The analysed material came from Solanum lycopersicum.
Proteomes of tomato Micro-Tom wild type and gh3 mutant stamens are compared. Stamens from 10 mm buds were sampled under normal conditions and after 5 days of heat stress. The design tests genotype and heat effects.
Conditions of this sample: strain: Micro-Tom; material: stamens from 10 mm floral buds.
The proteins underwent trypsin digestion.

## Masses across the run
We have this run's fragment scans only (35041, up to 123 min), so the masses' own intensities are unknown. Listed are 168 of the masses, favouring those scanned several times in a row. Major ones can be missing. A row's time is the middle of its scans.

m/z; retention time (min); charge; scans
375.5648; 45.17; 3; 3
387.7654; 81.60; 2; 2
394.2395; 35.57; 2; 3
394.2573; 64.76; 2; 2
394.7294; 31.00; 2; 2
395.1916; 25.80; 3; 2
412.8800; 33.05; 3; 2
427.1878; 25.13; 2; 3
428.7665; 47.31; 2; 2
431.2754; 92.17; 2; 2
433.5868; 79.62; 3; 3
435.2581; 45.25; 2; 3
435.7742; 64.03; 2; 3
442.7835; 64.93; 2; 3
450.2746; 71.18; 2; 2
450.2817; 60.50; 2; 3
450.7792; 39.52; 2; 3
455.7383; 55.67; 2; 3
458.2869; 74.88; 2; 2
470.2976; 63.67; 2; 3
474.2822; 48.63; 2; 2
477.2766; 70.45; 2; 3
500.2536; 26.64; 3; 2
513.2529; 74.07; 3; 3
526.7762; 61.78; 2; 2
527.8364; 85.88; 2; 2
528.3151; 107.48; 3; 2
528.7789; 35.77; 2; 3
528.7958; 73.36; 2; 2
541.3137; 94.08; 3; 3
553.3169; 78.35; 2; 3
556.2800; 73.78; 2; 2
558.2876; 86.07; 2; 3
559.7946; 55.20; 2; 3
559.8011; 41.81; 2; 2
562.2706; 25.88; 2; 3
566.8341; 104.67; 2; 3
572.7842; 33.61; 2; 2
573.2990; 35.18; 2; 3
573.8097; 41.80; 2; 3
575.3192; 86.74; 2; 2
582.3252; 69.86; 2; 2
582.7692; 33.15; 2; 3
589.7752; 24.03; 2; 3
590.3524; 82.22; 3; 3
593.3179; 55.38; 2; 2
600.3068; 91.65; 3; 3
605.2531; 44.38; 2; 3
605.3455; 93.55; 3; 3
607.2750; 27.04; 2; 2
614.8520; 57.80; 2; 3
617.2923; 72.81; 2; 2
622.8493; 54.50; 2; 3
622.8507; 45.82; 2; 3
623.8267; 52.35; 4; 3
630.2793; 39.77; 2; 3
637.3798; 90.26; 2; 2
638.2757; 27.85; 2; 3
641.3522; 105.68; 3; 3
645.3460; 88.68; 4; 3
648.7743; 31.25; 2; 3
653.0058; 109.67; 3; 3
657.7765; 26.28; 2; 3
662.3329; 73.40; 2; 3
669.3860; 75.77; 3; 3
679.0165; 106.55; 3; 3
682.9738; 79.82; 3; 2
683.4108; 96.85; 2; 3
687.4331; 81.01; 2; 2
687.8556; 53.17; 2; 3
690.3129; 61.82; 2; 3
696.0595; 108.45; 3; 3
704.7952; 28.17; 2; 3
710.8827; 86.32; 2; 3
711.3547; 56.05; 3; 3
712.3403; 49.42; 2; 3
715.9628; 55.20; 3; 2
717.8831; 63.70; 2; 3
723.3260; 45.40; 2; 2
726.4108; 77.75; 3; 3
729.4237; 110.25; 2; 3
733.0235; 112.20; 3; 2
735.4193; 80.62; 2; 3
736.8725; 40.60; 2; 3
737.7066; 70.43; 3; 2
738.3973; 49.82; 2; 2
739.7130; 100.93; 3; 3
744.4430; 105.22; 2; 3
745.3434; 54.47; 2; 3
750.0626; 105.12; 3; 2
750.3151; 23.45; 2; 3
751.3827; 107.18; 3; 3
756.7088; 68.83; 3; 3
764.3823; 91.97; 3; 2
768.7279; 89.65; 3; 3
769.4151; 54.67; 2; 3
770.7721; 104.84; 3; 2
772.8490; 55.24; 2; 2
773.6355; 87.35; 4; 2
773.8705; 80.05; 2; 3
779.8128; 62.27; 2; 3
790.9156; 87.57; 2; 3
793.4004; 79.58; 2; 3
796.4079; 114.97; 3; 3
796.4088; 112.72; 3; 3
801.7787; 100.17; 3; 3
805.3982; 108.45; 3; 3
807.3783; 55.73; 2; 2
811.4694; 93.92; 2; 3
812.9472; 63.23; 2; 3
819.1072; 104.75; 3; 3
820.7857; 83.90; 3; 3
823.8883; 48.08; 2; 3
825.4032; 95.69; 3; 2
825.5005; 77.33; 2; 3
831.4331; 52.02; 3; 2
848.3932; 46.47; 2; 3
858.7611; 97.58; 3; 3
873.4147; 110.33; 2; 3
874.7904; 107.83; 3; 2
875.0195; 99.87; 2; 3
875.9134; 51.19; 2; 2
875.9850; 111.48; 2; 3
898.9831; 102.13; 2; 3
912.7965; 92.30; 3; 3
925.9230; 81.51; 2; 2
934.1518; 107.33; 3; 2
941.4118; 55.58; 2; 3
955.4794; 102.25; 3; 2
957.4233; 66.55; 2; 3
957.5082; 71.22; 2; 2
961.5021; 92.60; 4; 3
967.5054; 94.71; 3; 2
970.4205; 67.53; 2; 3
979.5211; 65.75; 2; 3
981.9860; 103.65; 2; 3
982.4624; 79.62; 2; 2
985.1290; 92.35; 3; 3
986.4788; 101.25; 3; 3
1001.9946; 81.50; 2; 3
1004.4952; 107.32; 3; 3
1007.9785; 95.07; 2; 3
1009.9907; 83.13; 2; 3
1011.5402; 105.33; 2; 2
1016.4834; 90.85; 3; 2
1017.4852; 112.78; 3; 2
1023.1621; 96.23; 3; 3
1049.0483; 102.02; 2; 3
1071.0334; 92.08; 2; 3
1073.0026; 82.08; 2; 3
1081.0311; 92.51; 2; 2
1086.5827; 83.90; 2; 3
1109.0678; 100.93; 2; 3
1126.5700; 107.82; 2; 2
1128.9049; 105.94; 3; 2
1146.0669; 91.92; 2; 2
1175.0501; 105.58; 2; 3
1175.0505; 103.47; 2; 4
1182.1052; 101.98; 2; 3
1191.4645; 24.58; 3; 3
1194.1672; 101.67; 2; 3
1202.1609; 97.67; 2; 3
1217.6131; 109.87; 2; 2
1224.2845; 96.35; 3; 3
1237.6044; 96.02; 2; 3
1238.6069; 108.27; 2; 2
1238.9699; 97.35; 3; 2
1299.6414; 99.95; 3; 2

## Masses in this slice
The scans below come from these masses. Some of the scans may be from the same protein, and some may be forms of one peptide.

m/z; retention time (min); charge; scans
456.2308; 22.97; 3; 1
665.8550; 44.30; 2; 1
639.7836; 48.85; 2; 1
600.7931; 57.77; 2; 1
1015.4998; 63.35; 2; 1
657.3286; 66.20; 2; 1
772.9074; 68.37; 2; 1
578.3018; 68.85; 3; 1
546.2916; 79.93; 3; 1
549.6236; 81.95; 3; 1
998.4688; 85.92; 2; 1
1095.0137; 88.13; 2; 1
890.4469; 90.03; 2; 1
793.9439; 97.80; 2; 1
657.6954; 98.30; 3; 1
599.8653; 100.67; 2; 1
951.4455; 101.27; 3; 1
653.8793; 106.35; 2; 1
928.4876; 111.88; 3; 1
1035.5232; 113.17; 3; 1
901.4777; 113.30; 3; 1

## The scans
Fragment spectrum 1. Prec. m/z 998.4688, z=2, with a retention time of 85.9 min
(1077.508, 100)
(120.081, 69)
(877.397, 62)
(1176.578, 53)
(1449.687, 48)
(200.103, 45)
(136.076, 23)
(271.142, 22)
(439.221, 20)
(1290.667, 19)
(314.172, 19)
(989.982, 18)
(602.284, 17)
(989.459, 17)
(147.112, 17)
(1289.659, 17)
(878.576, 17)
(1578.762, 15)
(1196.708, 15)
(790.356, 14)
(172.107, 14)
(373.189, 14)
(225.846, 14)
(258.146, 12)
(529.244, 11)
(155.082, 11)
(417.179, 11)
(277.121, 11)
Putative peptide: QAAFEC[Carbamidomethyl]LVSISSTYYEK
Conf.: confident, 99%
Other candidates: none found
Protein: Importin N-terminal domain-containing protein (A0A3Q7GW39)
Marked peaks:
(1077.508, 100) (y9+)
(120.081, 69) (immonium F)
(877.397, 62) (y7+)
(1176.578, 53) (y10+)
(1449.687, 48) (y12+)
(200.103, 45) (b2+)
(136.076, 23) (immonium Y)
(271.142, 22) (b3+)
(439.221, 20) (y3+)
(1290.667, 19) (y11+ 13C)
(314.172, 19) (?)
(989.982, 18) (?)
(602.284, 17) (y4+)
(989.459, 17) (p-H2O++)
(147.112, 17) (y1+)
(1289.659, 17) (y11+)
(878.576, 17) (?)
(1578.762, 15) (y13+)
(1196.708, 15) (?)
(790.356, 14) (y6+)
(172.107, 14) (a2+)
(373.189, 14) (int(C[Carbamidomethyl]LV))
(225.846, 14) (?)
(258.146, 12) (y2-H2O+)
(529.244, 11) (b5-H2O+)
(155.082, 11) (?)
(417.179, 11) (?)
(277.121, 11) (?)

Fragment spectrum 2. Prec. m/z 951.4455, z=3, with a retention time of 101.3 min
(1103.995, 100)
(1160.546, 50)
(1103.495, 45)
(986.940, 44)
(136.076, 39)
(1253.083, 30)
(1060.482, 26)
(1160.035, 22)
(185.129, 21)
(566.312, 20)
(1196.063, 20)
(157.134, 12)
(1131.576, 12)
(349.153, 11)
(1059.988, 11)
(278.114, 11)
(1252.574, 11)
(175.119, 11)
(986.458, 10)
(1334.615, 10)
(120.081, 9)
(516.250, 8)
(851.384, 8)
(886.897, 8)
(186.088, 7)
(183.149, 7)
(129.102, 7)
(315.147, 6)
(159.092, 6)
Putative peptide: ALYNALSFAQ[Deamidated]ANFNNDMERDFIMR
Conf.: tentative, 55%
Other candidates: ALYNALSFAQANFNN[Deamidated]DMERDFIMR (doubtful, 10%); ALYNALSFAQANFN[Deamidated]NDMERDFIMR (doubtful, 10%); ALYNALSFAQAN[Deamidated]FNNDMERDFIMR (doubtful, 10%)
The peaks do not settle the modification site.
Protein: a variant or close relative of Importin N-terminal domain-containing protein (A0A3Q7GW39)
Marked peaks (first sequence):
(1103.995, 100) (y18++)
(1160.546, 50) (y19++)
(1103.495, 45) (?)
(986.940, 44) (y16++)
(136.076, 39) (immonium Y)
(1253.083, 30) (y21++)
(1060.482, 26) (y17++)
(1160.035, 22) (?)
(185.129, 21) (b2+)
(566.312, 20) (y4+)
(1196.063, 20) (y20++)
(157.134, 12) (a2+)
(1131.576, 12) (?)
(349.153, 11) (int(YNA))
(1059.988, 11) (?)
(278.114, 11) (int(YN))
(1252.574, 11) (?)
(175.119, 11) (y1+)
(986.458, 10) (?)
(1334.615, 10) (y22++)
(120.081, 9) (immonium F)
(516.250, 8) (b5-NH3+)
(851.384, 8) (y13++)
(886.897, 8) (y14++)
(186.088, 7) (int(NA))
(183.149, 7) (?)
(129.102, 7) (?)
(315.147, 6) (?)
(159.092, 6) (?)

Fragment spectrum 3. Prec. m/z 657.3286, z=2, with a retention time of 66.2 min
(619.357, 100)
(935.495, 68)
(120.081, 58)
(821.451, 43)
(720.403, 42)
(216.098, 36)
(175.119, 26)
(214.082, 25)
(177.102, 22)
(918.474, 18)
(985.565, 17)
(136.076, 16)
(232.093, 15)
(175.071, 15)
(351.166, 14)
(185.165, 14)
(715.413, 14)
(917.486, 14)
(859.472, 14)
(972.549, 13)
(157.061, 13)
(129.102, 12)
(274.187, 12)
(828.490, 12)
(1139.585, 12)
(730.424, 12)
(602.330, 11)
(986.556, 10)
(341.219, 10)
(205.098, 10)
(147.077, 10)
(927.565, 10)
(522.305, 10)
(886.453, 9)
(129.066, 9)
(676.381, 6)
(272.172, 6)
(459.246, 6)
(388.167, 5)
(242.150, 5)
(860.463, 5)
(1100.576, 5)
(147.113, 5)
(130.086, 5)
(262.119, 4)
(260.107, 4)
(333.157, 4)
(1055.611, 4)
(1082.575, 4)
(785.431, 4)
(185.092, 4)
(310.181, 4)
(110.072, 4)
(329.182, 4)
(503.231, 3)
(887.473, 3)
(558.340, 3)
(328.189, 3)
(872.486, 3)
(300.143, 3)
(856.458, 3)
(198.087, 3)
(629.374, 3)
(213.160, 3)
Putative peptide: SSGFNTTPSFLR
Conf.: confident, 99%
Other candidates: none found
Protein: Oleosin (LOC101258143, A0A3Q7FWG6)
Marked peaks:
(619.357, 100) (y5+)
(935.495, 68) (y8+)
(120.081, 58) (immonium F)
(821.451, 43) (y7+)
(720.403, 42) (y6+)
(216.098, 36) (int(NT))
(175.119, 26) (y1+)
(214.082, 25) (b3-H2O+)
(177.102, 22) (int(GF-CO))
(918.474, 18) (y8-NH3+)
(985.565, 17) (?)
(136.076, 16) (?)
(232.093, 15) (b3+)
(175.071, 15) (b2+)
(351.166, 14) (?)
(185.165, 14) (?)
(715.413, 14) (?)
(917.486, 14) (y8-H2O+)
(859.472, 14) (?)
(972.549, 13) (?)
(157.061, 13) (b2-H2O+)
(129.102, 12) (?)
(274.187, 12) (?)
(828.490, 12) (?)
(1139.585, 12) (y10+)
(730.424, 12) (?)
(602.330, 11) (y5-NH3+)
(986.556, 10) (?)
(341.219, 10) (?)
(205.098, 10) (int(GF))
(147.077, 10) (a2+)
(927.565, 10) (?)
(522.305, 10) (y4+)
(886.453, 9) (?)
(129.066, 9) (?)
(676.381, 6) (?)
(272.172, 6) (?)
(459.246, 6) (y8-H2O++)
(388.167, 5) (?)
(242.150, 5) (?)
(860.463, 5) (?)
(1100.576, 5) (?)
(147.113, 5) (?)
(130.086, 5) (?)
(262.119, 4) (int(FN))
(260.107, 4) (?)
(333.157, 4) (?)
(1055.611, 4) (?)
(1082.575, 4) (?)
(785.431, 4) (?)
(185.092, 4) (int(PS))
(310.181, 4) (?)
(110.072, 4) (?)
(329.182, 4) (?)
(503.231, 3) (?)
(887.473, 3) (?)
(558.340, 3) (?)
(328.189, 3) (?)
(872.486, 3) (?)
(300.143, 3) (?)
(856.458, 3) (?)
(198.087, 3) (int(NT-H2O))
(629.374, 3) (?)
(213.160, 3) (?)

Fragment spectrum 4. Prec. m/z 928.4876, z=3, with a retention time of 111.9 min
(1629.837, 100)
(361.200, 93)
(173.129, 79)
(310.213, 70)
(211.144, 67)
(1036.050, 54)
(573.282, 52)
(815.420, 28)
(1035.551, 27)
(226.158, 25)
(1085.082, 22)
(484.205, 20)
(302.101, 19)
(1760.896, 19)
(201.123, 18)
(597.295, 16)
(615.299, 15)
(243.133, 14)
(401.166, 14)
Putative peptide: TVGDEIVPLVMPFIQENISKPDWR
Conf.: fairly confident, 90%
Other candidates: none found
Protein: a variant or close relative of Importin N-terminal domain-containing protein (A0A3Q7GW39)
Marked peaks:
(1629.837, 100) (y13+)
(361.200, 93) (y2+)
(173.129, 79) (a2+)
(310.213, 70) (int(IVP))
(211.144, 67) (int(PL))
(1036.050, 54) (y17++ 13C)
(573.282, 52) (y4+)
(815.420, 28) (y13++)
(1035.551, 27) (y17++)
(226.158, 25) (int(KP))
(1085.082, 22) (y18++)
(484.205, 20) (b5-H2O+)
(302.101, 19) (int(GDE))
(1760.896, 19) (y14+)
(201.123, 18) (b2+)
(597.295, 16) (b6-H2O+)
(615.299, 15) (b6+)
(243.133, 14) (int(EI))
(401.166, 14) (int(VGDE))

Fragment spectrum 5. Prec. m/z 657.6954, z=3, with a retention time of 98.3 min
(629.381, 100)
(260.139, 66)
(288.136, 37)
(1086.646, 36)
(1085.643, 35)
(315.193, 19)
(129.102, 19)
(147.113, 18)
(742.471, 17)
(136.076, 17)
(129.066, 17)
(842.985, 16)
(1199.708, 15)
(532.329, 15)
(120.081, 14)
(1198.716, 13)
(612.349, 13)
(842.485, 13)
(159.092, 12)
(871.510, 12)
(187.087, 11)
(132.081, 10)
Putative peptide: TWGQGDKITLELPMILR
Conf.: fairly confident, 90%
Other candidates: none found
Protein: Alpha-L-arabinofuranosidase B arabinose-binding domain-containing protein (LOC101244563, A0A3Q7JF75)
Marked peaks:
(629.381, 100) (y5+)
(260.139, 66) (a2+)
(288.136, 37) (b2+)
(1086.646, 36) (y9+ 13C)
(1085.643, 35) (y9+)
(315.193, 19) (y5++)
(129.102, 19) (?)
(147.113, 18) (?)
(742.471, 17) (y6+)
(136.076, 17) (?)
(129.066, 17) (?)
(842.985, 16) (y15++ 13C)
(1199.708, 15) (?)
(532.329, 15) (y4+)
(120.081, 14) (?)
(1198.716, 13) (y10+)
(612.349, 13) (y5-NH3+)
(842.485, 13) (y15++)
(159.092, 12) (immonium W)
(871.510, 12) (y7+)
(187.087, 11) (?)
(132.081, 10) (?)

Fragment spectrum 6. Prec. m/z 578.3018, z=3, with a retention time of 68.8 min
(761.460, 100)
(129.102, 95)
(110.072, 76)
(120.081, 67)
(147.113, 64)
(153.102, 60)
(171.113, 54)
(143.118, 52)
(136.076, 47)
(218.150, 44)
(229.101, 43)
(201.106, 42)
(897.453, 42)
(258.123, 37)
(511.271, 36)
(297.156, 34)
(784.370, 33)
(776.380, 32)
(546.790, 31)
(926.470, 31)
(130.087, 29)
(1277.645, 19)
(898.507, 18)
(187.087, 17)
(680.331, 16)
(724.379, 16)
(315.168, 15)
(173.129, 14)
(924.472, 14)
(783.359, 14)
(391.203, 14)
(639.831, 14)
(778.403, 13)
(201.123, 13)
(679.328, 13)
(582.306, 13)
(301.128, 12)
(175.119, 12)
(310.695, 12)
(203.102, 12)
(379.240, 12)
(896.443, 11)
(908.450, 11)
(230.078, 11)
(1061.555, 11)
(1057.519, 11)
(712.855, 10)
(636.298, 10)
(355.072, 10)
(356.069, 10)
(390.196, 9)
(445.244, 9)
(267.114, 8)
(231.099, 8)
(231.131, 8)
Putative peptide: LGDGISEYHPISFVAK
Conf.: fairly confident, 90%
Other candidates: none found
Protein: Alpha-L-arabinofuranosidase B arabinose-binding domain-containing protein (LOC101244563, A0A3Q7JF75)
Marked peaks:
(761.460, 100) (y7+)
(129.102, 95) (y1-H2O+)
(110.072, 76) (immonium H)
(120.081, 67) (immonium F)
(147.113, 64) (y1+)
(153.102, 60) (b2-H2O+)
(171.113, 54) (b2+)
(143.118, 52) (a2+)
(136.076, 47) (immonium Y)
(218.150, 44) (y2+)
(229.101, 43) (?)
(201.106, 42) (?)
(897.453, 42) (?)
(258.123, 37) (?)
(511.271, 36) (?)
(297.156, 34) (?)
(784.370, 33) (?)
(776.380, 32) (?)
(546.790, 31) (?)
(926.470, 31) (?)
(130.087, 29) (y1-NH3+)
(1277.645, 19) (y11+)
(898.507, 18) (y8+)
(187.087, 17) (?)
(680.331, 16) (?)
(724.379, 16) (y13++)
(315.168, 15) (?)
(173.129, 14) (?)
(924.472, 14) (?)
(783.359, 14) (?)
(391.203, 14) (?)
(639.831, 14) (?)
(778.403, 13) (?)
(201.123, 13) (y2-NH3+)
(679.328, 13) (?)
(582.306, 13) (?)
(301.128, 12) (int(YH))
(175.119, 12) (?)
(310.695, 12) (?)
(203.102, 12) (?)
(379.240, 12) (?)
(896.443, 11) (?)
(908.450, 11) (?)
(230.078, 11) (int(GDG))
(1061.555, 11) (?)
(1057.519, 11) (?)
(712.855, 10) (?)
(636.298, 10) (?)
(355.072, 10) (?)
(356.069, 10) (?)
(390.196, 9) (?)
(445.244, 9) (int(PISF))
(267.114, 8) (?)
(231.099, 8) (?)
(231.131, 8) (?)

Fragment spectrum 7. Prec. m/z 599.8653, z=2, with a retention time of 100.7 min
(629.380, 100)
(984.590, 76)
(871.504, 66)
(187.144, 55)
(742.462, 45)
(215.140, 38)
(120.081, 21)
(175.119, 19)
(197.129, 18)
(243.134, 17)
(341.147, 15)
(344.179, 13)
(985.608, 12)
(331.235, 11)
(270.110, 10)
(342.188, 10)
Compared with scan 5, this peptide measures about 772.35 Da lighter. The peaks in common include scan 5's y5+, y6+ and y7+.
Putative peptide: ITLELPMILR
Conf.: confident, 99%
Other candidates: none found
Protein: Alpha-L-arabinofuranosidase B arabinose-binding domain-containing protein (LOC101244563, A0A3Q7JF75)
Marked peaks:
(629.380, 100) (y5+)
(984.590, 76) (y8+)
(871.504, 66) (y7+)
(187.144, 55) (a2+)
(742.462, 45) (y6+)
(215.140, 38) (b2+)
(120.081, 21) (?)
(175.119, 19) (y1+)
(197.129, 18) (b2-H2O+)
(243.134, 17) (int(LE))
(341.147, 15) (?)
(344.179, 13) (int(TLE))
(985.608, 12) (?)
(331.235, 11) (?)
(270.110, 10) (?)
(342.188, 10) (?)

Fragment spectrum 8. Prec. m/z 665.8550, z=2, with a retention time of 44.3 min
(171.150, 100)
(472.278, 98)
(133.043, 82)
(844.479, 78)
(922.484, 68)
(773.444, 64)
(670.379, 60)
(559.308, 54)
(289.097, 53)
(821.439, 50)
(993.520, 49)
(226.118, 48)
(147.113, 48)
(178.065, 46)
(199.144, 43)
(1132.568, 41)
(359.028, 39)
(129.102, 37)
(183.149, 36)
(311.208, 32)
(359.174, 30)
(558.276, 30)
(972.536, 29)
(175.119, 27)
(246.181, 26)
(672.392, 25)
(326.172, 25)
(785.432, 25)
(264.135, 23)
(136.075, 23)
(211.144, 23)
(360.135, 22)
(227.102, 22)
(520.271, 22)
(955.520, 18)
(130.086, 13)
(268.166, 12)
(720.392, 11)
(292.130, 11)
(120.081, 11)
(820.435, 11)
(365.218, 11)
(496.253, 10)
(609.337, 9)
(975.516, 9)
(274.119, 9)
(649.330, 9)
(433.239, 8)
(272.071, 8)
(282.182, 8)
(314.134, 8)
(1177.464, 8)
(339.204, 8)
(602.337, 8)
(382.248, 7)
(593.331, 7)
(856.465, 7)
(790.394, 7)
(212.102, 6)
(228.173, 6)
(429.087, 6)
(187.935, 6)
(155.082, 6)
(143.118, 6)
Putative peptide: VVC[Carbamidomethyl]QATLSPEVK
Conf.: confident, 99%
Other candidates: none found
Protein: Importin N-terminal domain-containing protein (A0A3Q7GW39)
Marked peaks:
(171.150, 100) (a2+)
(472.278, 98) (y4+)
(133.043, 82) (immonium C(cam))
(844.479, 78) (y8+)
(922.484, 68) (?)
(773.444, 64) (y7+)
(670.379, 60) (?)
(559.308, 54) (y5+)
(289.097, 53) (int(C[Carbamidomethyl]Q))
(821.439, 50) (?)
(993.520, 49) (?)
(226.118, 48) (?)
(147.113, 48) (y1+)
(178.065, 46) (?)
(199.144, 43) (b2+)
(1132.568, 41) (y10+)
(359.028, 39) (?)
(129.102, 37) (y1-H2O+)
(183.149, 36) (?)
(311.208, 32) (?)
(359.174, 30) (b3+)
(558.276, 30) (b5+)
(972.536, 29) (y9+)
(175.119, 27) (?)
(246.181, 26) (y2+)
(672.392, 25) (y6+)
(326.172, 25) (int(PEV))
(785.432, 25) (?)
(264.135, 23) (?)
(136.075, 23) (?)
(211.144, 23) (?)
(360.135, 22) (int(C[Carbamidomethyl]QA))
(227.102, 22) (int(PE))
(520.271, 22) (?)
(955.520, 18) (y9-NH3+)
(130.086, 13) (y1-NH3+)
(268.166, 12) (?)
(720.392, 11) (?)
(292.130, 11) (?)
(120.081, 11) (?)
(820.435, 11) (?)
(365.218, 11) (?)
(496.253, 10) (?)
(609.337, 9) (?)
(975.516, 9) (?)
(274.119, 9) (?)
(649.330, 9) (?)
(433.239, 8) (?)
(272.071, 8) (?)
(282.182, 8) (?)
(314.134, 8) (int(SPE))
(1177.464, 8) (?)
(339.204, 8) (?)
(602.337, 8) (?)
(382.248, 7) (?)
(593.331, 7) (?)
(856.465, 7) (?)
(790.394, 7) (?)
(212.102, 6) (?)
(228.173, 6) (y2-H2O+)
(429.087, 6) (?)
(187.935, 6) (?)
(155.082, 6) (?)
(143.118, 6) (?)

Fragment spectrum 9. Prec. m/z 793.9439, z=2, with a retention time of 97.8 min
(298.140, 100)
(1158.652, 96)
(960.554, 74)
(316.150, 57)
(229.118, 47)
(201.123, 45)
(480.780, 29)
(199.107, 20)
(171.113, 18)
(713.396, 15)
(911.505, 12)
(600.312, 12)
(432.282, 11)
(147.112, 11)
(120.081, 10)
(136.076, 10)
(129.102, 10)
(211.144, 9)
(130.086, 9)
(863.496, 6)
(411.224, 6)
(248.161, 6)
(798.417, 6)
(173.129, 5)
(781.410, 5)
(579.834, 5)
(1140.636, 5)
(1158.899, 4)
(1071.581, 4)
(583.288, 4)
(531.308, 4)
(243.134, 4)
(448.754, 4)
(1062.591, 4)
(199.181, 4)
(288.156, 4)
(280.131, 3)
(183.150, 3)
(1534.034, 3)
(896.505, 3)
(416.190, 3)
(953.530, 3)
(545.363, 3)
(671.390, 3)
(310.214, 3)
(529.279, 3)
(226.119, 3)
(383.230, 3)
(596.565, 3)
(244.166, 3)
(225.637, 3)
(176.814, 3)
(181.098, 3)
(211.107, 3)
Putative peptide: DLSLPTPGNFLAITK
Conf.: confident, 99%
Other candidates: none found
Protein: Alpha-L-arabinofuranosidase B arabinose-binding domain-containing protein (LOC101244563, A0A3Q7JF75)
Marked peaks:
(298.140, 100) (b3-H2O+)
(1158.652, 96) (y11+)
(960.554, 74) (y9+)
(316.150, 57) (b3+)
(229.118, 47) (b2+)
(201.123, 45) (a2+)
(480.780, 29) (y9++)
(199.107, 20) (int(PT))
(171.113, 18) (int(PT-CO))
(713.396, 15) (?)
(911.505, 12) (?)
(600.312, 12) (int(PGNFLA))
(432.282, 11) (y4+)
(147.112, 11) (y1+)
(120.081, 10) (immonium F)
(136.076, 10) (?)
(129.102, 10) (y1-H2O+)
(211.144, 9) (int(LP))
(130.086, 9) (y1-NH3+)
(863.496, 6) (y8+)
(411.224, 6) (b4-H2O+)
(248.161, 6) (y2+)
(798.417, 6) (?)
(173.129, 5) (?)
(781.410, 5) (b8+)
(579.834, 5) (y11++)
(1140.636, 5) (y11-H2O+)
(1158.899, 4) (?)
(1071.581, 4) (?)
(583.288, 4) (?)
(531.308, 4) (y10++)
(243.134, 4) (?)
(448.754, 4) (?)
(1062.591, 4) (?)
(199.181, 4) (?)
(288.156, 4) (a3+)
(280.131, 3) (?)
(183.150, 3) (int(LP-CO))
(1534.034, 3) (?)
(896.505, 3) (?)
(416.190, 3) (int(PGNF))
(953.530, 3) (?)
(545.363, 3) (y5+)
(671.390, 3) (?)
(310.214, 3) (?)
(529.279, 3) (int(PGNFL))
(226.119, 3) (?)
(383.230, 3) (?)
(596.565, 3) (?)
(244.166, 3) (?)
(225.637, 3) (?)
(176.814, 3) (?)
(181.098, 3) (int(PT-H2O))
(211.107, 3) (b2-H2O+)

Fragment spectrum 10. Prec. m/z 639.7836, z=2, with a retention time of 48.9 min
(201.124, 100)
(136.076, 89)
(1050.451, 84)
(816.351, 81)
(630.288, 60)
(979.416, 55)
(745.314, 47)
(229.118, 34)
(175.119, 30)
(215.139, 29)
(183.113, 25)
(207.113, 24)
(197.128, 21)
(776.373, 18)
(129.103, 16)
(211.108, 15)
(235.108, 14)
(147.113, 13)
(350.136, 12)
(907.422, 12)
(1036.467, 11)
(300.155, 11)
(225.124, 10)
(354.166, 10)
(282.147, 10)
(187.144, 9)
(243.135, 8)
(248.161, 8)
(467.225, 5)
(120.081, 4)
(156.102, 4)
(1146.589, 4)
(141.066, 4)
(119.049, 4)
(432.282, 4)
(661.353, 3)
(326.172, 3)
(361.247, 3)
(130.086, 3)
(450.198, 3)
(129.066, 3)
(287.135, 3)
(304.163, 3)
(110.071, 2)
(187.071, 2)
Putative peptide: EVAYADYYER
Conf.: confident, 99%
Other candidates: none found
Protein: Alpha-L-arabinofuranosidase B arabinose-binding domain-containing protein (LOC101244563, A0A3Q7JF75)
Marked peaks:
(201.124, 100) (a2+)
(136.076, 89) (immonium Y)
(1050.451, 84) (y8+)
(816.351, 81) (y6+)
(630.288, 60) (y4+)
(979.416, 55) (y7+)
(745.314, 47) (y5+)
(229.118, 34) (b2+)
(175.119, 30) (y1+)
(215.139, 29) (?)
(183.113, 25) (?)
(207.113, 24) (int(AY-CO))
(197.128, 21) (?)
(776.373, 18) (?)
(129.103, 16) (?)
(211.108, 15) (b2-H2O+)
(235.108, 14) (int(AY))
(147.113, 13) (?)
(350.136, 12) (int(YAD))
(907.422, 12) (?)
(1036.467, 11) (?)
(300.155, 11) (b3+)
(225.124, 10) (?)
(354.166, 10) (?)
(282.147, 10) (b3-H2O+)
(187.144, 9) (?)
(243.135, 8) (?)
(248.161, 8) (?)
(467.225, 5) (y3+)
(120.081, 4) (?)
(156.102, 4) (?)
(1146.589, 4) (?)
(141.066, 4) (?)
(119.049, 4) (?)
(432.282, 4) (?)
(661.353, 3) (?)
(326.172, 3) (?)
(361.247, 3) (?)
(130.086, 3) (?)
(450.198, 3) (y3-NH3+)
(129.066, 3) (?)
(287.135, 3) (y2-NH3+)
(304.163, 3) (y2+)
(110.071, 2) (?)
(187.071, 2) (int(AD))

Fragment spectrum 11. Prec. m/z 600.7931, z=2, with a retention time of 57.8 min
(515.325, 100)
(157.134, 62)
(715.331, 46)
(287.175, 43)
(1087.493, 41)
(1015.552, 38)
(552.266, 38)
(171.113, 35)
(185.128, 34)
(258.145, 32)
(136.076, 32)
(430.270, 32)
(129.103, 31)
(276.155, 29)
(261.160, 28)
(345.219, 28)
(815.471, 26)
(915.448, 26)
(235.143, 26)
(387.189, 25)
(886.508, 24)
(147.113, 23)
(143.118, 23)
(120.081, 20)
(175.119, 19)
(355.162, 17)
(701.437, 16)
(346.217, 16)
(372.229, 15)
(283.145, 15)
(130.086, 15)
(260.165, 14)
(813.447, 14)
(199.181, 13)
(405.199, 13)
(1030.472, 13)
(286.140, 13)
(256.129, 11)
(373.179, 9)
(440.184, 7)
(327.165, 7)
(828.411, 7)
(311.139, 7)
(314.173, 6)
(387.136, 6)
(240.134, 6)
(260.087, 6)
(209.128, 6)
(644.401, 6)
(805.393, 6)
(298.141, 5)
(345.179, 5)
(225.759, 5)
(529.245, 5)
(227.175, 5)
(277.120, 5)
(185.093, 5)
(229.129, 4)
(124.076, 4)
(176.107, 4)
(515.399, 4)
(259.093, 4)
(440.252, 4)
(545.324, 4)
Putative peptide: LGDSIYFEEK
Conf.: confident, 99%
Other candidates: none found
Protein: Alpha-L-arabinofuranosidase B arabinose-binding domain-containing protein (LOC101244563, A0A3Q7JF75)
Marked peaks:
(515.325, 100) (?)
(157.134, 62) (?)
(715.331, 46) (y5+)
(287.175, 43) (?)
(1087.493, 41) (y9+)
(1015.552, 38) (?)
(552.266, 38) (y4+)
(171.113, 35) (b2+)
(185.128, 34) (?)
(258.145, 32) (a3+)
(136.076, 32) (immonium Y)
(430.270, 32) (?)
(129.103, 31) (y1-H2O+)
(276.155, 29) (y2+)
(261.160, 28) (?)
(345.219, 28) (?)
(815.471, 26) (?)
(915.448, 26) (y7+)
(235.143, 26) (?)
(387.189, 25) (y3-H2O+)
(886.508, 24) (?)
(147.113, 23) (y1+)
(143.118, 23) (a2+)
(120.081, 20) (immonium F)
(175.119, 19) (?)
(355.162, 17) (b4-H2O+)
(701.437, 16) (?)
(346.217, 16) (?)
(372.229, 15) (?)
(283.145, 15) (?)
(130.086, 15) (y1-NH3+)
(260.165, 14) (?)
(813.447, 14) (?)
(199.181, 13) (?)
(405.199, 13) (y3+)
(1030.472, 13) (y8+)
(286.140, 13) (b3+)
(256.129, 11) (?)
(373.179, 9) (?)
(440.184, 7) (int(YFE))
(327.165, 7) (?)
(828.411, 7) (y6+)
(311.139, 7) (?)
(314.173, 6) (?)
(387.136, 6) (?)
(240.134, 6) (?)
(260.087, 6) (int(GDS))
(209.128, 6) (?)
(644.401, 6) (?)
(805.393, 6) (?)
(298.141, 5) (?)
(345.179, 5) (?)
(225.759, 5) (?)
(529.245, 5) (?)
(227.175, 5) (?)
(277.120, 5) (?)
(185.093, 5) (?)
(229.129, 4) (?)
(124.076, 4) (?)
(176.107, 4) (?)
(515.399, 4) (?)
(259.093, 4) (?)
(440.252, 4) (?)
(545.324, 4) (?)

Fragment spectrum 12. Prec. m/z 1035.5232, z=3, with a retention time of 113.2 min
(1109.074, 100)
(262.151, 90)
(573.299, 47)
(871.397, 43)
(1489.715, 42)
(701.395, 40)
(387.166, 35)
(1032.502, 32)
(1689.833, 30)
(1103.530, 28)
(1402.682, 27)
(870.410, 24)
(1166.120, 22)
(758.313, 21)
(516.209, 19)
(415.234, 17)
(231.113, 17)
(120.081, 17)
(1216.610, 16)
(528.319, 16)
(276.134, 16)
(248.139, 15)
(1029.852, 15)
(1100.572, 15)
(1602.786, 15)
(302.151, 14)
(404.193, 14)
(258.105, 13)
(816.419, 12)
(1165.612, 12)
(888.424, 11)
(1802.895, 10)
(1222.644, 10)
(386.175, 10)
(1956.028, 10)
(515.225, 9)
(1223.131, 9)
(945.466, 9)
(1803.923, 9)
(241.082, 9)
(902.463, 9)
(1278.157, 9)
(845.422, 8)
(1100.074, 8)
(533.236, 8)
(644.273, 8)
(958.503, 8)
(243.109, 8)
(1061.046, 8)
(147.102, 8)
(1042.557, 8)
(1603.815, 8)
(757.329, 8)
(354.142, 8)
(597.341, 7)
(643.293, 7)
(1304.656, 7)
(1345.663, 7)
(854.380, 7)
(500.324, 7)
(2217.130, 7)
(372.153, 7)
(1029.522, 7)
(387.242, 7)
Putative peptide: QFQEQNLPGFLLSLSGELASEDKPVDSR
Conf.: confident, 99%
Other candidates: none found
Protein: Importin N-terminal domain-containing protein (A0A3Q7GW39)
Marked peaks:
(1109.074, 100) (y21++)
(262.151, 90) (y2+)
(573.299, 47) (y5+)
(871.397, 43) (b7-NH3+)
(1489.715, 42) (y14+)
(701.395, 40) (y6+)
(387.166, 35) (b3-NH3+)
(1032.502, 32) (y9+)
(1689.833, 30) (y16+)
(1103.530, 28) (y10+)
(1402.682, 27) (y13+)
(870.410, 24) (b7-H2O+)
(1166.120, 22) (y22++ 13C)
(758.313, 21) (b6-NH3+)
(516.209, 19) (b4-NH3+)
(415.234, 17) (int(LPGF))
(231.113, 17) (?)
(120.081, 17) (immonium F)
(1216.610, 16) (y11+)
(528.319, 16) (int(PGFLL))
(276.134, 16) (b2+)
(248.139, 15) (a2+)
(1029.852, 15) (p-NH3+++)
(1100.572, 15) (y21-NH3++)
(1602.786, 15) (y15+)
(302.151, 14) (int(PGF))
(404.193, 14) (b3+)
(258.105, 13) (?)
(816.419, 12) (y7+)
(1165.612, 12) (y22++)
(888.424, 11) (b7+)
(1802.895, 10) (y17+)
(1222.644, 10) (y23++)
(386.175, 10) (?)
(1956.028, 10) (?)
(515.225, 9) (b4-H2O+)
(1223.131, 9) (?)
(945.466, 9) (y8+)
(1803.923, 9) (?)
(241.082, 9) (?)
(902.463, 9) (?)
(1278.157, 9) (y24-NH3++)
(845.422, 8) (y16++)
(1100.074, 8) (y21-H2O++)
(533.236, 8) (b4+)
(644.273, 8) (b5-NH3+)
(958.503, 8) (y18++)
(243.109, 8) (int(QN))
(1061.046, 8) (?)
(147.102, 8) (?)
(1042.557, 8) (?)
(1603.815, 8) (?)
(757.329, 8) (b6-H2O+)
(354.142, 8) (int(EQN-H2O))
(597.341, 7) (?)
(643.293, 7) (?)
(1304.656, 7) (?)
(1345.663, 7) (y12+)
(854.380, 7) (?)
(500.324, 7) (?)
(2217.130, 7) (y21+)
(372.153, 7) (int(EQN))
(1029.522, 7) (p-H2O+++)
(387.242, 7) (?)

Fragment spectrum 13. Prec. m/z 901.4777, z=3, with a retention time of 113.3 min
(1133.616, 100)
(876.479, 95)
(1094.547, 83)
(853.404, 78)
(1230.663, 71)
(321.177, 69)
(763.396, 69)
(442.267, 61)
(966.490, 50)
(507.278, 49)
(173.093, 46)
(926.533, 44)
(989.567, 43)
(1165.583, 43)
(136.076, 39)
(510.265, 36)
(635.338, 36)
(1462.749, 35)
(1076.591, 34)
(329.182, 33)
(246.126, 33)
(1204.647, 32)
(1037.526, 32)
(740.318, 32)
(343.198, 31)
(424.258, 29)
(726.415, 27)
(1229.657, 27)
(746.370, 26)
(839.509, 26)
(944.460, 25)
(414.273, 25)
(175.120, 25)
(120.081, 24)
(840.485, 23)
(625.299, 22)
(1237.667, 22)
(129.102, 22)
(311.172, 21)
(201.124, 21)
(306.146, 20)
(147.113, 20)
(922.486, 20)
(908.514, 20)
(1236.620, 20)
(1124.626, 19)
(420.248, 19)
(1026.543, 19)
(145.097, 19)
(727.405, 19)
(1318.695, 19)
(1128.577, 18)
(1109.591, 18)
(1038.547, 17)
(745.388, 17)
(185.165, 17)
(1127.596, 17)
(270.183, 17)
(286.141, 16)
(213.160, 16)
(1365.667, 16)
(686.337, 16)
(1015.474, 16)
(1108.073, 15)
Putative peptide: TAIGVLGDLADTLGSNAGSLIQQSVSSK
Conf.: confident, 99%
Other candidates: none found
Protein: Importin N-terminal domain-containing protein (A0A3Q7GW39)
Marked peaks:
(1133.616, 100) (y11+)
(876.479, 95) (y8+)
(1094.547, 83) (?)
(853.404, 78) (?)
(1230.663, 71) (?)
(321.177, 69) (y3+)
(763.396, 69) (y7+)
(442.267, 61) (b5+)
(966.490, 50) (?)
(507.278, 49) (y5+)
(173.093, 46) (b2+)
(926.533, 44) (?)
(989.567, 43) (y9+)
(1165.583, 43) (?)
(136.076, 39) (?)
(510.265, 36) (?)
(635.338, 36) (y6+)
(1462.749, 35) (y15+)
(1076.591, 34) (y10+)
(329.182, 33) (int(AGSL))
(246.126, 33) (?)
(1204.647, 32) (y12+)
(1037.526, 32) (y21-NH3++)
(740.318, 32) (?)
(343.198, 31) (b4+)
(424.258, 29) (b5-H2O+)
(726.415, 27) (?)
(1229.657, 27) (?)
(746.370, 26) (y7-NH3+)
(839.509, 26) (?)
(944.460, 25) (?)
(414.273, 25) (a5+)
(175.120, 25) (?)
(120.081, 24) (?)
(840.485, 23) (b9+)
(625.299, 22) (?)
(1237.667, 22) (?)
(129.102, 22) (y1-H2O+)
(311.172, 21) (?)
(201.124, 21) (int(SL))
(306.146, 20) (?)
(147.113, 20) (y1+)
(922.486, 20) (?)
(908.514, 20) (?)
(1236.620, 20) (?)
(1124.626, 19) (?)
(420.248, 19) (y4+)
(1026.543, 19) (b11+)
(145.097, 19) (a2+)
(727.405, 19) (b8+)
(1318.695, 19) (y13+)
(1128.577, 18) (?)
(1109.591, 18) (b12-H2O+)
(1038.547, 17) (?)
(745.388, 17) (y7-H2O+)
(185.165, 17) (int(VL-CO))
(1127.596, 17) (b12+)
(270.183, 17) (int(IGV))
(286.141, 16) (int(LGD))
(213.160, 16) (int(VL))
(1365.667, 16) (?)
(686.337, 16) (?)
(1015.474, 16) (?)
(1108.073, 15) (?)

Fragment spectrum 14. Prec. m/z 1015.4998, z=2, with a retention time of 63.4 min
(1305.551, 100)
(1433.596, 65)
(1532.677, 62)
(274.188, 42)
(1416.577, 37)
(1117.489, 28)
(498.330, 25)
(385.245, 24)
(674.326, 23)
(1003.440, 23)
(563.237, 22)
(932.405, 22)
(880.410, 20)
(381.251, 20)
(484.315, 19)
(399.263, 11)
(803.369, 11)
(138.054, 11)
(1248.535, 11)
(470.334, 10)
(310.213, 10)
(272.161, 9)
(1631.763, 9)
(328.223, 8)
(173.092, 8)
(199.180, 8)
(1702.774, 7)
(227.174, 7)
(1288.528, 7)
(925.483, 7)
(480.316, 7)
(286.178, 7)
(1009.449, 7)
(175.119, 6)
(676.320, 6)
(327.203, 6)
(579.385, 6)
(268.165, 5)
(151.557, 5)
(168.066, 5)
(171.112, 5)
Putative peptide: ILTAVVQGMNAEEGNNDVR
Conf.: confident, 99%
Other candidates: none found
Protein: a variant or close relative of Importin N-terminal domain-containing protein (A0A3Q7GW39)
Marked peaks:
(1305.551, 100) (y12+)
(1433.596, 65) (y13+)
(1532.677, 62) (y14+)
(274.188, 42) (y2+)
(1416.577, 37) (y13-NH3+)
(1117.489, 28) (y10+)
(498.330, 25) (b5+)
(385.245, 24) (int(LTAV))
(674.326, 23) (y6+)
(1003.440, 23) (y9+)
(563.237, 22) (?)
(932.405, 22) (y8+)
(880.410, 20) (?)
(381.251, 20) (b4-H2O+)
(484.315, 19) (?)
(399.263, 11) (b4+)
(803.369, 11) (y7+)
(138.054, 11) (?)
(1248.535, 11) (y11+)
(470.334, 10) (a5+)
(310.213, 10) (b3-H2O+)
(272.161, 9) (int(TAV))
(1631.763, 9) (y15+)
(328.223, 8) (b3+)
(173.092, 8) (int(TA))
(199.180, 8) (a2+)
(1702.774, 7) (y16+)
(227.174, 7) (b2+)
(1288.528, 7) (y12-NH3+)
(925.483, 7) (?)
(480.316, 7) (b5-H2O+)
(286.178, 7) (int(LTA))
(1009.449, 7) (?)
(175.119, 6) (y1+)
(676.320, 6) (?)
(327.203, 6) (int(VVQ))
(579.385, 6) (b6-H2O+)
(268.165, 5) (int(LTA-H2O))
(151.557, 5) (?)
(168.066, 5) (?)
(171.112, 5) (int(AV))

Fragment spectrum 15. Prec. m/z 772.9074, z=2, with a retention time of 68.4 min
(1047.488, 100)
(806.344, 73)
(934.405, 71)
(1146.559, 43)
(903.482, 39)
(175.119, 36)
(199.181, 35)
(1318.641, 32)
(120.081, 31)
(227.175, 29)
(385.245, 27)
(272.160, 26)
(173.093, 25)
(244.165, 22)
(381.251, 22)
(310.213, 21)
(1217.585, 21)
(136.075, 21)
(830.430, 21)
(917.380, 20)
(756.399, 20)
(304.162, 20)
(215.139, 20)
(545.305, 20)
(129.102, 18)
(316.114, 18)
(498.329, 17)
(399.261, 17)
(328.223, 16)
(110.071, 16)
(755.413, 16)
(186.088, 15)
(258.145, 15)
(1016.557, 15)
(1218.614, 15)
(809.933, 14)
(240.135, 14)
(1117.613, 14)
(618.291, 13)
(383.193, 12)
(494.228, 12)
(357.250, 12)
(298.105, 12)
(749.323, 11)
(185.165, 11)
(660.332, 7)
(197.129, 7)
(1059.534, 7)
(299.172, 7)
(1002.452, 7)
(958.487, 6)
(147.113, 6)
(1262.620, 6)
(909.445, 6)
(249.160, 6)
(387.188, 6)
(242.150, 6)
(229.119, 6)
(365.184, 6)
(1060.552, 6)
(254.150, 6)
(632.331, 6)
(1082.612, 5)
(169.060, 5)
Putative peptide: ILTAVIQGMNAEER
Conf.: confident, 99%
Other candidates: none found
Protein: Importin N-terminal domain-containing protein (A0A3Q7GW39)
Marked peaks:
(1047.488, 100) (y9+)
(806.344, 73) (y7+)
(934.405, 71) (y8+)
(1146.559, 43) (y10+)
(903.482, 39) (?)
(175.119, 36) (y1+)
(199.181, 35) (a2+)
(1318.641, 32) (y12+)
(120.081, 31) (?)
(227.175, 29) (b2+)
(385.245, 27) (int(LTAV))
(272.160, 26) (int(TAV))
(173.093, 25) (int(TA))
(244.165, 22) (?)
(381.251, 22) (b4-H2O+)
(310.213, 21) (b3-H2O+)
(1217.585, 21) (y11+)
(136.075, 21) (?)
(830.430, 21) (?)
(917.380, 20) (y8-NH3+)
(756.399, 20) (?)
(304.162, 20) (y2+)
(215.139, 20) (int(LT))
(545.305, 20) (?)
(129.102, 18) (?)
(316.114, 18) (?)
(498.329, 17) (b5+)
(399.261, 17) (b4+)
(328.223, 16) (b3+)
(110.071, 16) (?)
(755.413, 16) (?)
(186.088, 15) (int(QG))
(258.145, 15) (?)
(1016.557, 15) (?)
(1218.614, 15) (?)
(809.933, 14) (?)
(240.135, 14) (?)
(1117.613, 14) (?)
(618.291, 13) (?)
(383.193, 12) (?)
(494.228, 12) (?)
(357.250, 12) (?)
(298.105, 12) (?)
(749.323, 11) (y6+)
(185.165, 11) (?)
(660.332, 7) (?)
(197.129, 7) (int(LT-H2O))
(1059.534, 7) (?)
(299.172, 7) (int(IQG))
(1002.452, 7) (?)
(958.487, 6) (?)
(147.113, 6) (?)
(1262.620, 6) (?)
(909.445, 6) (?)
(249.160, 6) (?)
(387.188, 6) (?)
(242.150, 6) (int(IQ))
(229.119, 6) (?)
(365.184, 6) (?)
(1060.552, 6) (?)
(254.150, 6) (int(TAV-H2O))
(632.331, 6) (?)
(1082.612, 5) (?)
(169.060, 5) (?)

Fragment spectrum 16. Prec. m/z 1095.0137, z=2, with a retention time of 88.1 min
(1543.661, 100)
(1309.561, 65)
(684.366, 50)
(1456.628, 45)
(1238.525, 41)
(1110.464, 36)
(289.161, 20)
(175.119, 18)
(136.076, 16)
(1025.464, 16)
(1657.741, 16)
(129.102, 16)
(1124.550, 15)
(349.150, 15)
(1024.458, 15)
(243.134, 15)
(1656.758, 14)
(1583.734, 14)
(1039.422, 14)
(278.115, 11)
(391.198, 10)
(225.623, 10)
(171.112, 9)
Putative peptide: ALYNALSFAQANFNNDMER
Conf.: fairly confident, 90%
Other candidates: none found
Protein: a variant or close relative of Importin N-terminal domain-containing protein (A0A3Q7GW39)
Marked peaks:
(1543.661, 100) (y13+)
(1309.561, 65) (y11+)
(684.366, 50) (?)
(1456.628, 45) (y12+)
(1238.525, 41) (y10+)
(1110.464, 36) (y9+)
(289.161, 20) (?)
(175.119, 18) (y1+)
(136.076, 16) (immonium Y)
(1025.464, 16) (?)
(1657.741, 16) (?)
(129.102, 16) (?)
(1124.550, 15) (?)
(349.150, 15) (int(YNA))
(1024.458, 15) (?)
(243.134, 15) (?)
(1656.758, 14) (y14+)
(1583.734, 14) (?)
(1039.422, 14) (y8+)
(278.115, 11) (int(YN))
(391.198, 10) (int(LYN))
(225.623, 10) (?)
(171.112, 9) (?)

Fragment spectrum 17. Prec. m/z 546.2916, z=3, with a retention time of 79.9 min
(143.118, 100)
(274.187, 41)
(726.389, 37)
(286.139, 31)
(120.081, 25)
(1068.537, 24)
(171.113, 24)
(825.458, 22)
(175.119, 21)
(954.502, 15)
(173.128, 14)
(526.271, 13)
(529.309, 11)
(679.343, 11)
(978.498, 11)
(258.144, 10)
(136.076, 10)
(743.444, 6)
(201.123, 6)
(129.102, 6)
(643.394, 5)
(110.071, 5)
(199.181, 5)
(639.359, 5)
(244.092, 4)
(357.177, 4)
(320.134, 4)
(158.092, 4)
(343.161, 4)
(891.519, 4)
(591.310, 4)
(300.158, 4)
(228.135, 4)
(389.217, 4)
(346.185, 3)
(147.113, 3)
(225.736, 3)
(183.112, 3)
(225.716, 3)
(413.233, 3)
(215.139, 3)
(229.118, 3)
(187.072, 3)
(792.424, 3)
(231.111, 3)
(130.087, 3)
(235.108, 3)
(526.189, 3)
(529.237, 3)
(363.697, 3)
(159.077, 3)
Putative peptide: GIDGLLNEVSLHDVR
Conf.: confident, 99%
Other candidates: none found
Protein: Alpha-L-arabinofuranosidase B arabinose-binding domain-containing protein (LOC101244563, A0A3Q7JF75)
Marked peaks:
(143.118, 100) (a2+)
(274.187, 41) (y2+)
(726.389, 37) (y6+)
(286.139, 31) (b3+)
(120.081, 25) (?)
(1068.537, 24) (y9+)
(171.113, 24) (b2+)
(825.458, 22) (y7+)
(175.119, 21) (y1+)
(954.502, 15) (y8+)
(173.128, 14) (int(SL-CO))
(526.271, 13) (y4+)
(529.309, 11) (?)
(679.343, 11) (?)
(978.498, 11) (?)
(258.144, 10) (a3+)
(136.076, 10) (?)
(743.444, 6) (?)
(201.123, 6) (int(SL))
(129.102, 6) (?)
(643.394, 5) (?)
(110.071, 5) (immonium H)
(199.181, 5) (?)
(639.359, 5) (y5+)
(244.092, 4) (int(NE))
(357.177, 4) (int(LNE))
(320.134, 4) (?)
(158.092, 4) (y1-NH3+)
(343.161, 4) (b4+)
(891.519, 4) (?)
(591.310, 4) (y10++)
(300.158, 4) (?)
(228.135, 4) (int(LN))
(389.217, 4) (y3+)
(346.185, 3) (?)
(147.113, 3) (?)
(225.736, 3) (?)
(183.112, 3) (int(SL-H2O))
(225.716, 3) (?)
(413.233, 3) (y7++)
(215.139, 3) (?)
(229.118, 3) (int(ID))
(187.072, 3) (?)
(792.424, 3) (?)
(231.111, 3) (?)
(130.087, 3) (?)
(235.108, 3) (?)
(526.189, 3) (?)
(529.237, 3) (?)
(363.697, 3) (y6++)
(159.077, 3) (?)

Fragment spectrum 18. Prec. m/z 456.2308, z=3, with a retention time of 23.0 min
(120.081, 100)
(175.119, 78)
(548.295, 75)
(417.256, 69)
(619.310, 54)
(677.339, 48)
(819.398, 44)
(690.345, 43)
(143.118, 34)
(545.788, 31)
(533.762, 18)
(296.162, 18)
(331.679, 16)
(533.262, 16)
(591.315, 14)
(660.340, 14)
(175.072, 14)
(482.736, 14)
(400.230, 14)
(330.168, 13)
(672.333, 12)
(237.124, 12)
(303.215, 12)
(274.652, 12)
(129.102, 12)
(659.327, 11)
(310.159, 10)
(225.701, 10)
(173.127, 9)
Putative peptide: AEKVFDEMLER
Conf.: doubtful, 35%
Other candidates: none found
Protein: Smr domain-containing protein (LOC101264082, A0A3Q7IS72), if the peptide is right
Marked peaks:
(120.081, 100) (immonium F)
(175.119, 78) (y1+)
(548.295, 75) (y4+)
(417.256, 69) (y3+)
(619.310, 54) (?)
(677.339, 48) (y5+)
(819.398, 44) (b7+)
(690.345, 43) (b6+)
(143.118, 34) (?)
(545.788, 31) (?)
(533.762, 18) (?)
(296.162, 18) (?)
(331.679, 16) (?)
(533.262, 16) (?)
(591.315, 14) (?)
(660.340, 14) (?)
(175.072, 14) (?)
(482.736, 14) (?)
(400.230, 14) (y3-NH3+)
(330.168, 13) (y5-H2O++)
(672.333, 12) (b6-H2O+)
(237.124, 12) (?)
(303.215, 12) (?)
(274.652, 12) (y4++)
(129.102, 12) (?)
(659.327, 11) (y5-H2O+)
(310.159, 10) (?)
(225.701, 10) (?)
(173.127, 9) (?)

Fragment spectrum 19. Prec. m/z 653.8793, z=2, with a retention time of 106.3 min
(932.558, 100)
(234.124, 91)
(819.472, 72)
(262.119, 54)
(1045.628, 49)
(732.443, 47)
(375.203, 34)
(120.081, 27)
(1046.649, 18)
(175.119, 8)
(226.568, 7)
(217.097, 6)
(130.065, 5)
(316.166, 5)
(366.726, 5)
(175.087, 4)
Putative peptide: NFILSPLLSFR
Conf.: confident, 99%
Other candidates: none found
Protein: Alpha-L-arabinofuranosidase B arabinose-binding domain-containing protein (LOC101244563, A0A3Q7JF75)
Marked peaks:
(932.558, 100) (y8+)
(234.124, 91) (a2+)
(819.472, 72) (y7+)
(262.119, 54) (b2+)
(1045.628, 49) (?)
(732.443, 47) (y6+)
(375.203, 34) (b3+)
(120.081, 27) (immonium F)
(1046.649, 18) (?)
(175.119, 8) (y1+)
(226.568, 7) (?)
(217.097, 6) (?)
(130.065, 5) (?)
(316.166, 5) (?)
(366.726, 5) (y6++)
(175.087, 4) (?)

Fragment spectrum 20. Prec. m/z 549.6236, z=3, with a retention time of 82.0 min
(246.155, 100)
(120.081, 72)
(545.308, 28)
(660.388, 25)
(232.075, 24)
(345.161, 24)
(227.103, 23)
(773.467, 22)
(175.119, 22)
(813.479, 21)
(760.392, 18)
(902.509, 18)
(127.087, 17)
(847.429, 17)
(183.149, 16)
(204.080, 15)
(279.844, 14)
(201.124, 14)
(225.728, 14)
Putative peptide: AC[Carbamidomethyl]LLQTLSSQALDAR
Conf.: confident, 99%
Other candidates: none found
Protein: Importin N-terminal domain-containing protein (A0A3Q7GW39)
Marked peaks:
(246.155, 100) (y2+)
(120.081, 72) (?)
(545.308, 28) (y5+)
(660.388, 25) (?)
(232.075, 24) (b2+)
(345.161, 24) (b3+)
(227.103, 23) (?)
(773.467, 22) (?)
(175.119, 22) (y1+)
(813.479, 21) (?)
(760.392, 18) (y7+)
(902.509, 18) (?)
(127.087, 17) (?)
(847.429, 17) (y8+)
(183.149, 16) (?)
(204.080, 15) (a2+)
(279.844, 14) (?)
(201.124, 14) (int(LS))
(225.728, 14) (?)

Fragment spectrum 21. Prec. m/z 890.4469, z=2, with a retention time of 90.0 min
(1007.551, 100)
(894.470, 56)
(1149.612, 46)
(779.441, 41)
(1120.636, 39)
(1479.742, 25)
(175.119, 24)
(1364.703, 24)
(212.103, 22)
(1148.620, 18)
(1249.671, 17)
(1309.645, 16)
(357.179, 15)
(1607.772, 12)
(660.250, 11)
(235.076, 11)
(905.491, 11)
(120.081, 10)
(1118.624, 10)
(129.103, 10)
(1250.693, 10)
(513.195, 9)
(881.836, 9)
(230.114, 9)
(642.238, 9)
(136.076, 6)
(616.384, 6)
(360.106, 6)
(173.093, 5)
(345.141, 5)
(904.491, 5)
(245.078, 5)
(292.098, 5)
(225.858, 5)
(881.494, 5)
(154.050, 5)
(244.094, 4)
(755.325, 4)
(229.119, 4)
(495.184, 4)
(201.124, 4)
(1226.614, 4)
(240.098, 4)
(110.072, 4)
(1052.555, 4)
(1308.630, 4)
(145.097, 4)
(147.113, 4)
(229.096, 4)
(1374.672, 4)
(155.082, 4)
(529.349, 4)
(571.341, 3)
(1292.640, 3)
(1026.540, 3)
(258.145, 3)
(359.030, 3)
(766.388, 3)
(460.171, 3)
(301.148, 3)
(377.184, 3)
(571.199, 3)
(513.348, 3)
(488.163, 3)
Putative peptide: ATGADDEILDYTNLLR
Conf.: fairly confident, 90%
Other candidates: none found
Protein: Importin N-terminal domain-containing protein (A0A3Q7GW39)
Marked peaks:
(1007.551, 100) (y8+)
(894.470, 56) (y7+)
(1149.612, 46) (?)
(779.441, 41) (y6+)
(1120.636, 39) (y9+)
(1479.742, 25) (y12+)
(175.119, 24) (y1+)
(1364.703, 24) (y11+)
(212.103, 22) (b3-H2O+)
(1148.620, 18) (?)
(1249.671, 17) (y10+)
(1309.645, 16) (?)
(357.179, 15) (?)
(1607.772, 12) (y14+)
(660.250, 11) (b7+)
(235.076, 11) (?)
(905.491, 11) (?)
(120.081, 10) (?)
(1118.624, 10) (?)
(129.103, 10) (?)
(1250.693, 10) (?)
(513.195, 9) (b6-H2O+)
(881.836, 9) (?)
(230.114, 9) (b3+)
(642.238, 9) (b7-H2O+)
(136.076, 6) (immonium Y)
(616.384, 6) (y5+)
(360.106, 6) (int(DDE))
(173.093, 5) (b2+)
(345.141, 5) (int(TGAD))
(904.491, 5) (?)
(245.078, 5) (int(DE))
(292.098, 5) (?)
(225.858, 5) (?)
(881.494, 5) (?)
(154.050, 5) (?)
(244.094, 4) (int(GAD))
(755.325, 4) (b8-H2O+)
(229.119, 4) (int(LD))
(495.184, 4) (?)
(201.124, 4) (int(LD-CO))
(1226.614, 4) (?)
(240.098, 4) (?)
(110.072, 4) (?)
(1052.555, 4) (?)
(1308.630, 4) (?)
(145.097, 4) (a2+)
(147.113, 4) (?)
(229.096, 4) (?)
(1374.672, 4) (?)
(155.082, 4) (b2-H2O+)
(529.349, 4) (?)
(571.341, 3) (?)
(1292.640, 3) (?)
(1026.540, 3) (?)
(258.145, 3) (?)
(359.030, 3) (?)
(766.388, 3) (?)
(460.171, 3) (?)
(301.148, 3) (b4+)
(377.184, 3) (?)
(571.199, 3) (?)
(513.348, 3) (?)
(488.163, 3) (?)

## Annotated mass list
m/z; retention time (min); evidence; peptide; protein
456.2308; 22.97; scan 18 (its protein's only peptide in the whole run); AEKVFDEMLER (only a guess); Smr domain-containing protein (A0A3Q7IS72), if the peptide is right (rests on one peptide)
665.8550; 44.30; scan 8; VVC[Carbamidomethyl]QATLSPEVK; Importin N-terminal domain-containing protein (A0A3Q7GW39)
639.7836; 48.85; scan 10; EVAYADYYER; Alpha-L-arabinofuranosidase B arabinose-binding domain-containing protein (A0A3Q7JF75)
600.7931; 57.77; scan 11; LGDSIYFEEK; Alpha-L-arabinofuranosidase B arabinose-binding domain-containing protein (A0A3Q7JF75)
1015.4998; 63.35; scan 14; ILTAVVQGMNAEEGNNDVR; a variant or close relative of Importin N-terminal domain-containing protein (A0A3Q7GW39)
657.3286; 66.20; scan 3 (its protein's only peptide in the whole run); SSGFNTTPSFLR; Oleosin (A0A3Q7FWG6) (rests on one peptide)
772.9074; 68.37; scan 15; ILTAVIQGMNAEER; Importin N-terminal domain-containing protein (A0A3Q7GW39)
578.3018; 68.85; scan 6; LGDGISEYHPISFVAK; Alpha-L-arabinofuranosidase B arabinose-binding domain-containing protein (A0A3Q7JF75)
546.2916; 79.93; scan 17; GIDGLLNEVSLHDVR; Alpha-L-arabinofuranosidase B arabinose-binding domain-containing protein (A0A3Q7JF75)
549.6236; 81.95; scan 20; AC[Carbamidomethyl]LLQTLSSQALDAR; Importin N-terminal domain-containing protein (A0A3Q7GW39)
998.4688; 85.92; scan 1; QAAFEC[Carbamidomethyl]LVSISSTYYEK; Importin N-terminal domain-containing protein (A0A3Q7GW39)
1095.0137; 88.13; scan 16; ALYNALSFAQANFNNDMER; a variant or close relative of Importin N-terminal domain-containing protein (A0A3Q7GW39)
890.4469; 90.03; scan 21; ATGADDEILDYTNLLR; Importin N-terminal domain-containing protein (A0A3Q7GW39)
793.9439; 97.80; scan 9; DLSLPTPGNFLAITK; Alpha-L-arabinofuranosidase B arabinose-binding domain-containing protein (A0A3Q7JF75)
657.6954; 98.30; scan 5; TWGQGDKITLELPMILR; Alpha-L-arabinofuranosidase B arabinose-binding domain-containing protein (A0A3Q7JF75)
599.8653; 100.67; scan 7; ITLELPMILR; Alpha-L-arabinofuranosidase B arabinose-binding domain-containing protein (A0A3Q7JF75)
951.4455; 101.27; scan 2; ALYNALSFAQ[Deamidated]ANFNNDMERDFIMR (site uncertain); a variant or close relative of Importin N-terminal domain-containing protein (A0A3Q7GW39)
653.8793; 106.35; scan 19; NFILSPLLSFR; Alpha-L-arabinofuranosidase B arabinose-binding domain-containing protein (A0A3Q7JF75)
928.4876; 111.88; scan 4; TVGDEIVPLVMPFIQENISKPDWR; a variant or close relative of Importin N-terminal domain-containing protein (A0A3Q7GW39)
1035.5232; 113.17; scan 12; QFQEQNLPGFLLSLSGELASEDKPVDSR; Importin N-terminal domain-containing protein (A0A3Q7GW39)
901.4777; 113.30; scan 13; TAIGVLGDLADTLGSNAGSLIQQSVSSK; Importin N-terminal domain-containing protein (A0A3Q7GW39)

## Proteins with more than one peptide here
- Scans 1, 2, 4, 8, 12, 13, 14, 15, 16, 20 and 21: 11 peptides of Importin N-terminal domain-containing protein (A0A3Q7GW39) or of its close relatives.
- Scans 5, 6, 7, 9, 10, 11, 17 and 19: 8 peptides of Alpha-L-arabinofuranosidase B arabinose-binding domain-containing protein (LOC101244563, A0A3Q7JF75). These scans cover residues 101-115, 426-435, 493-502, 581-612, 823-838 and 843-853 of its 865 residues.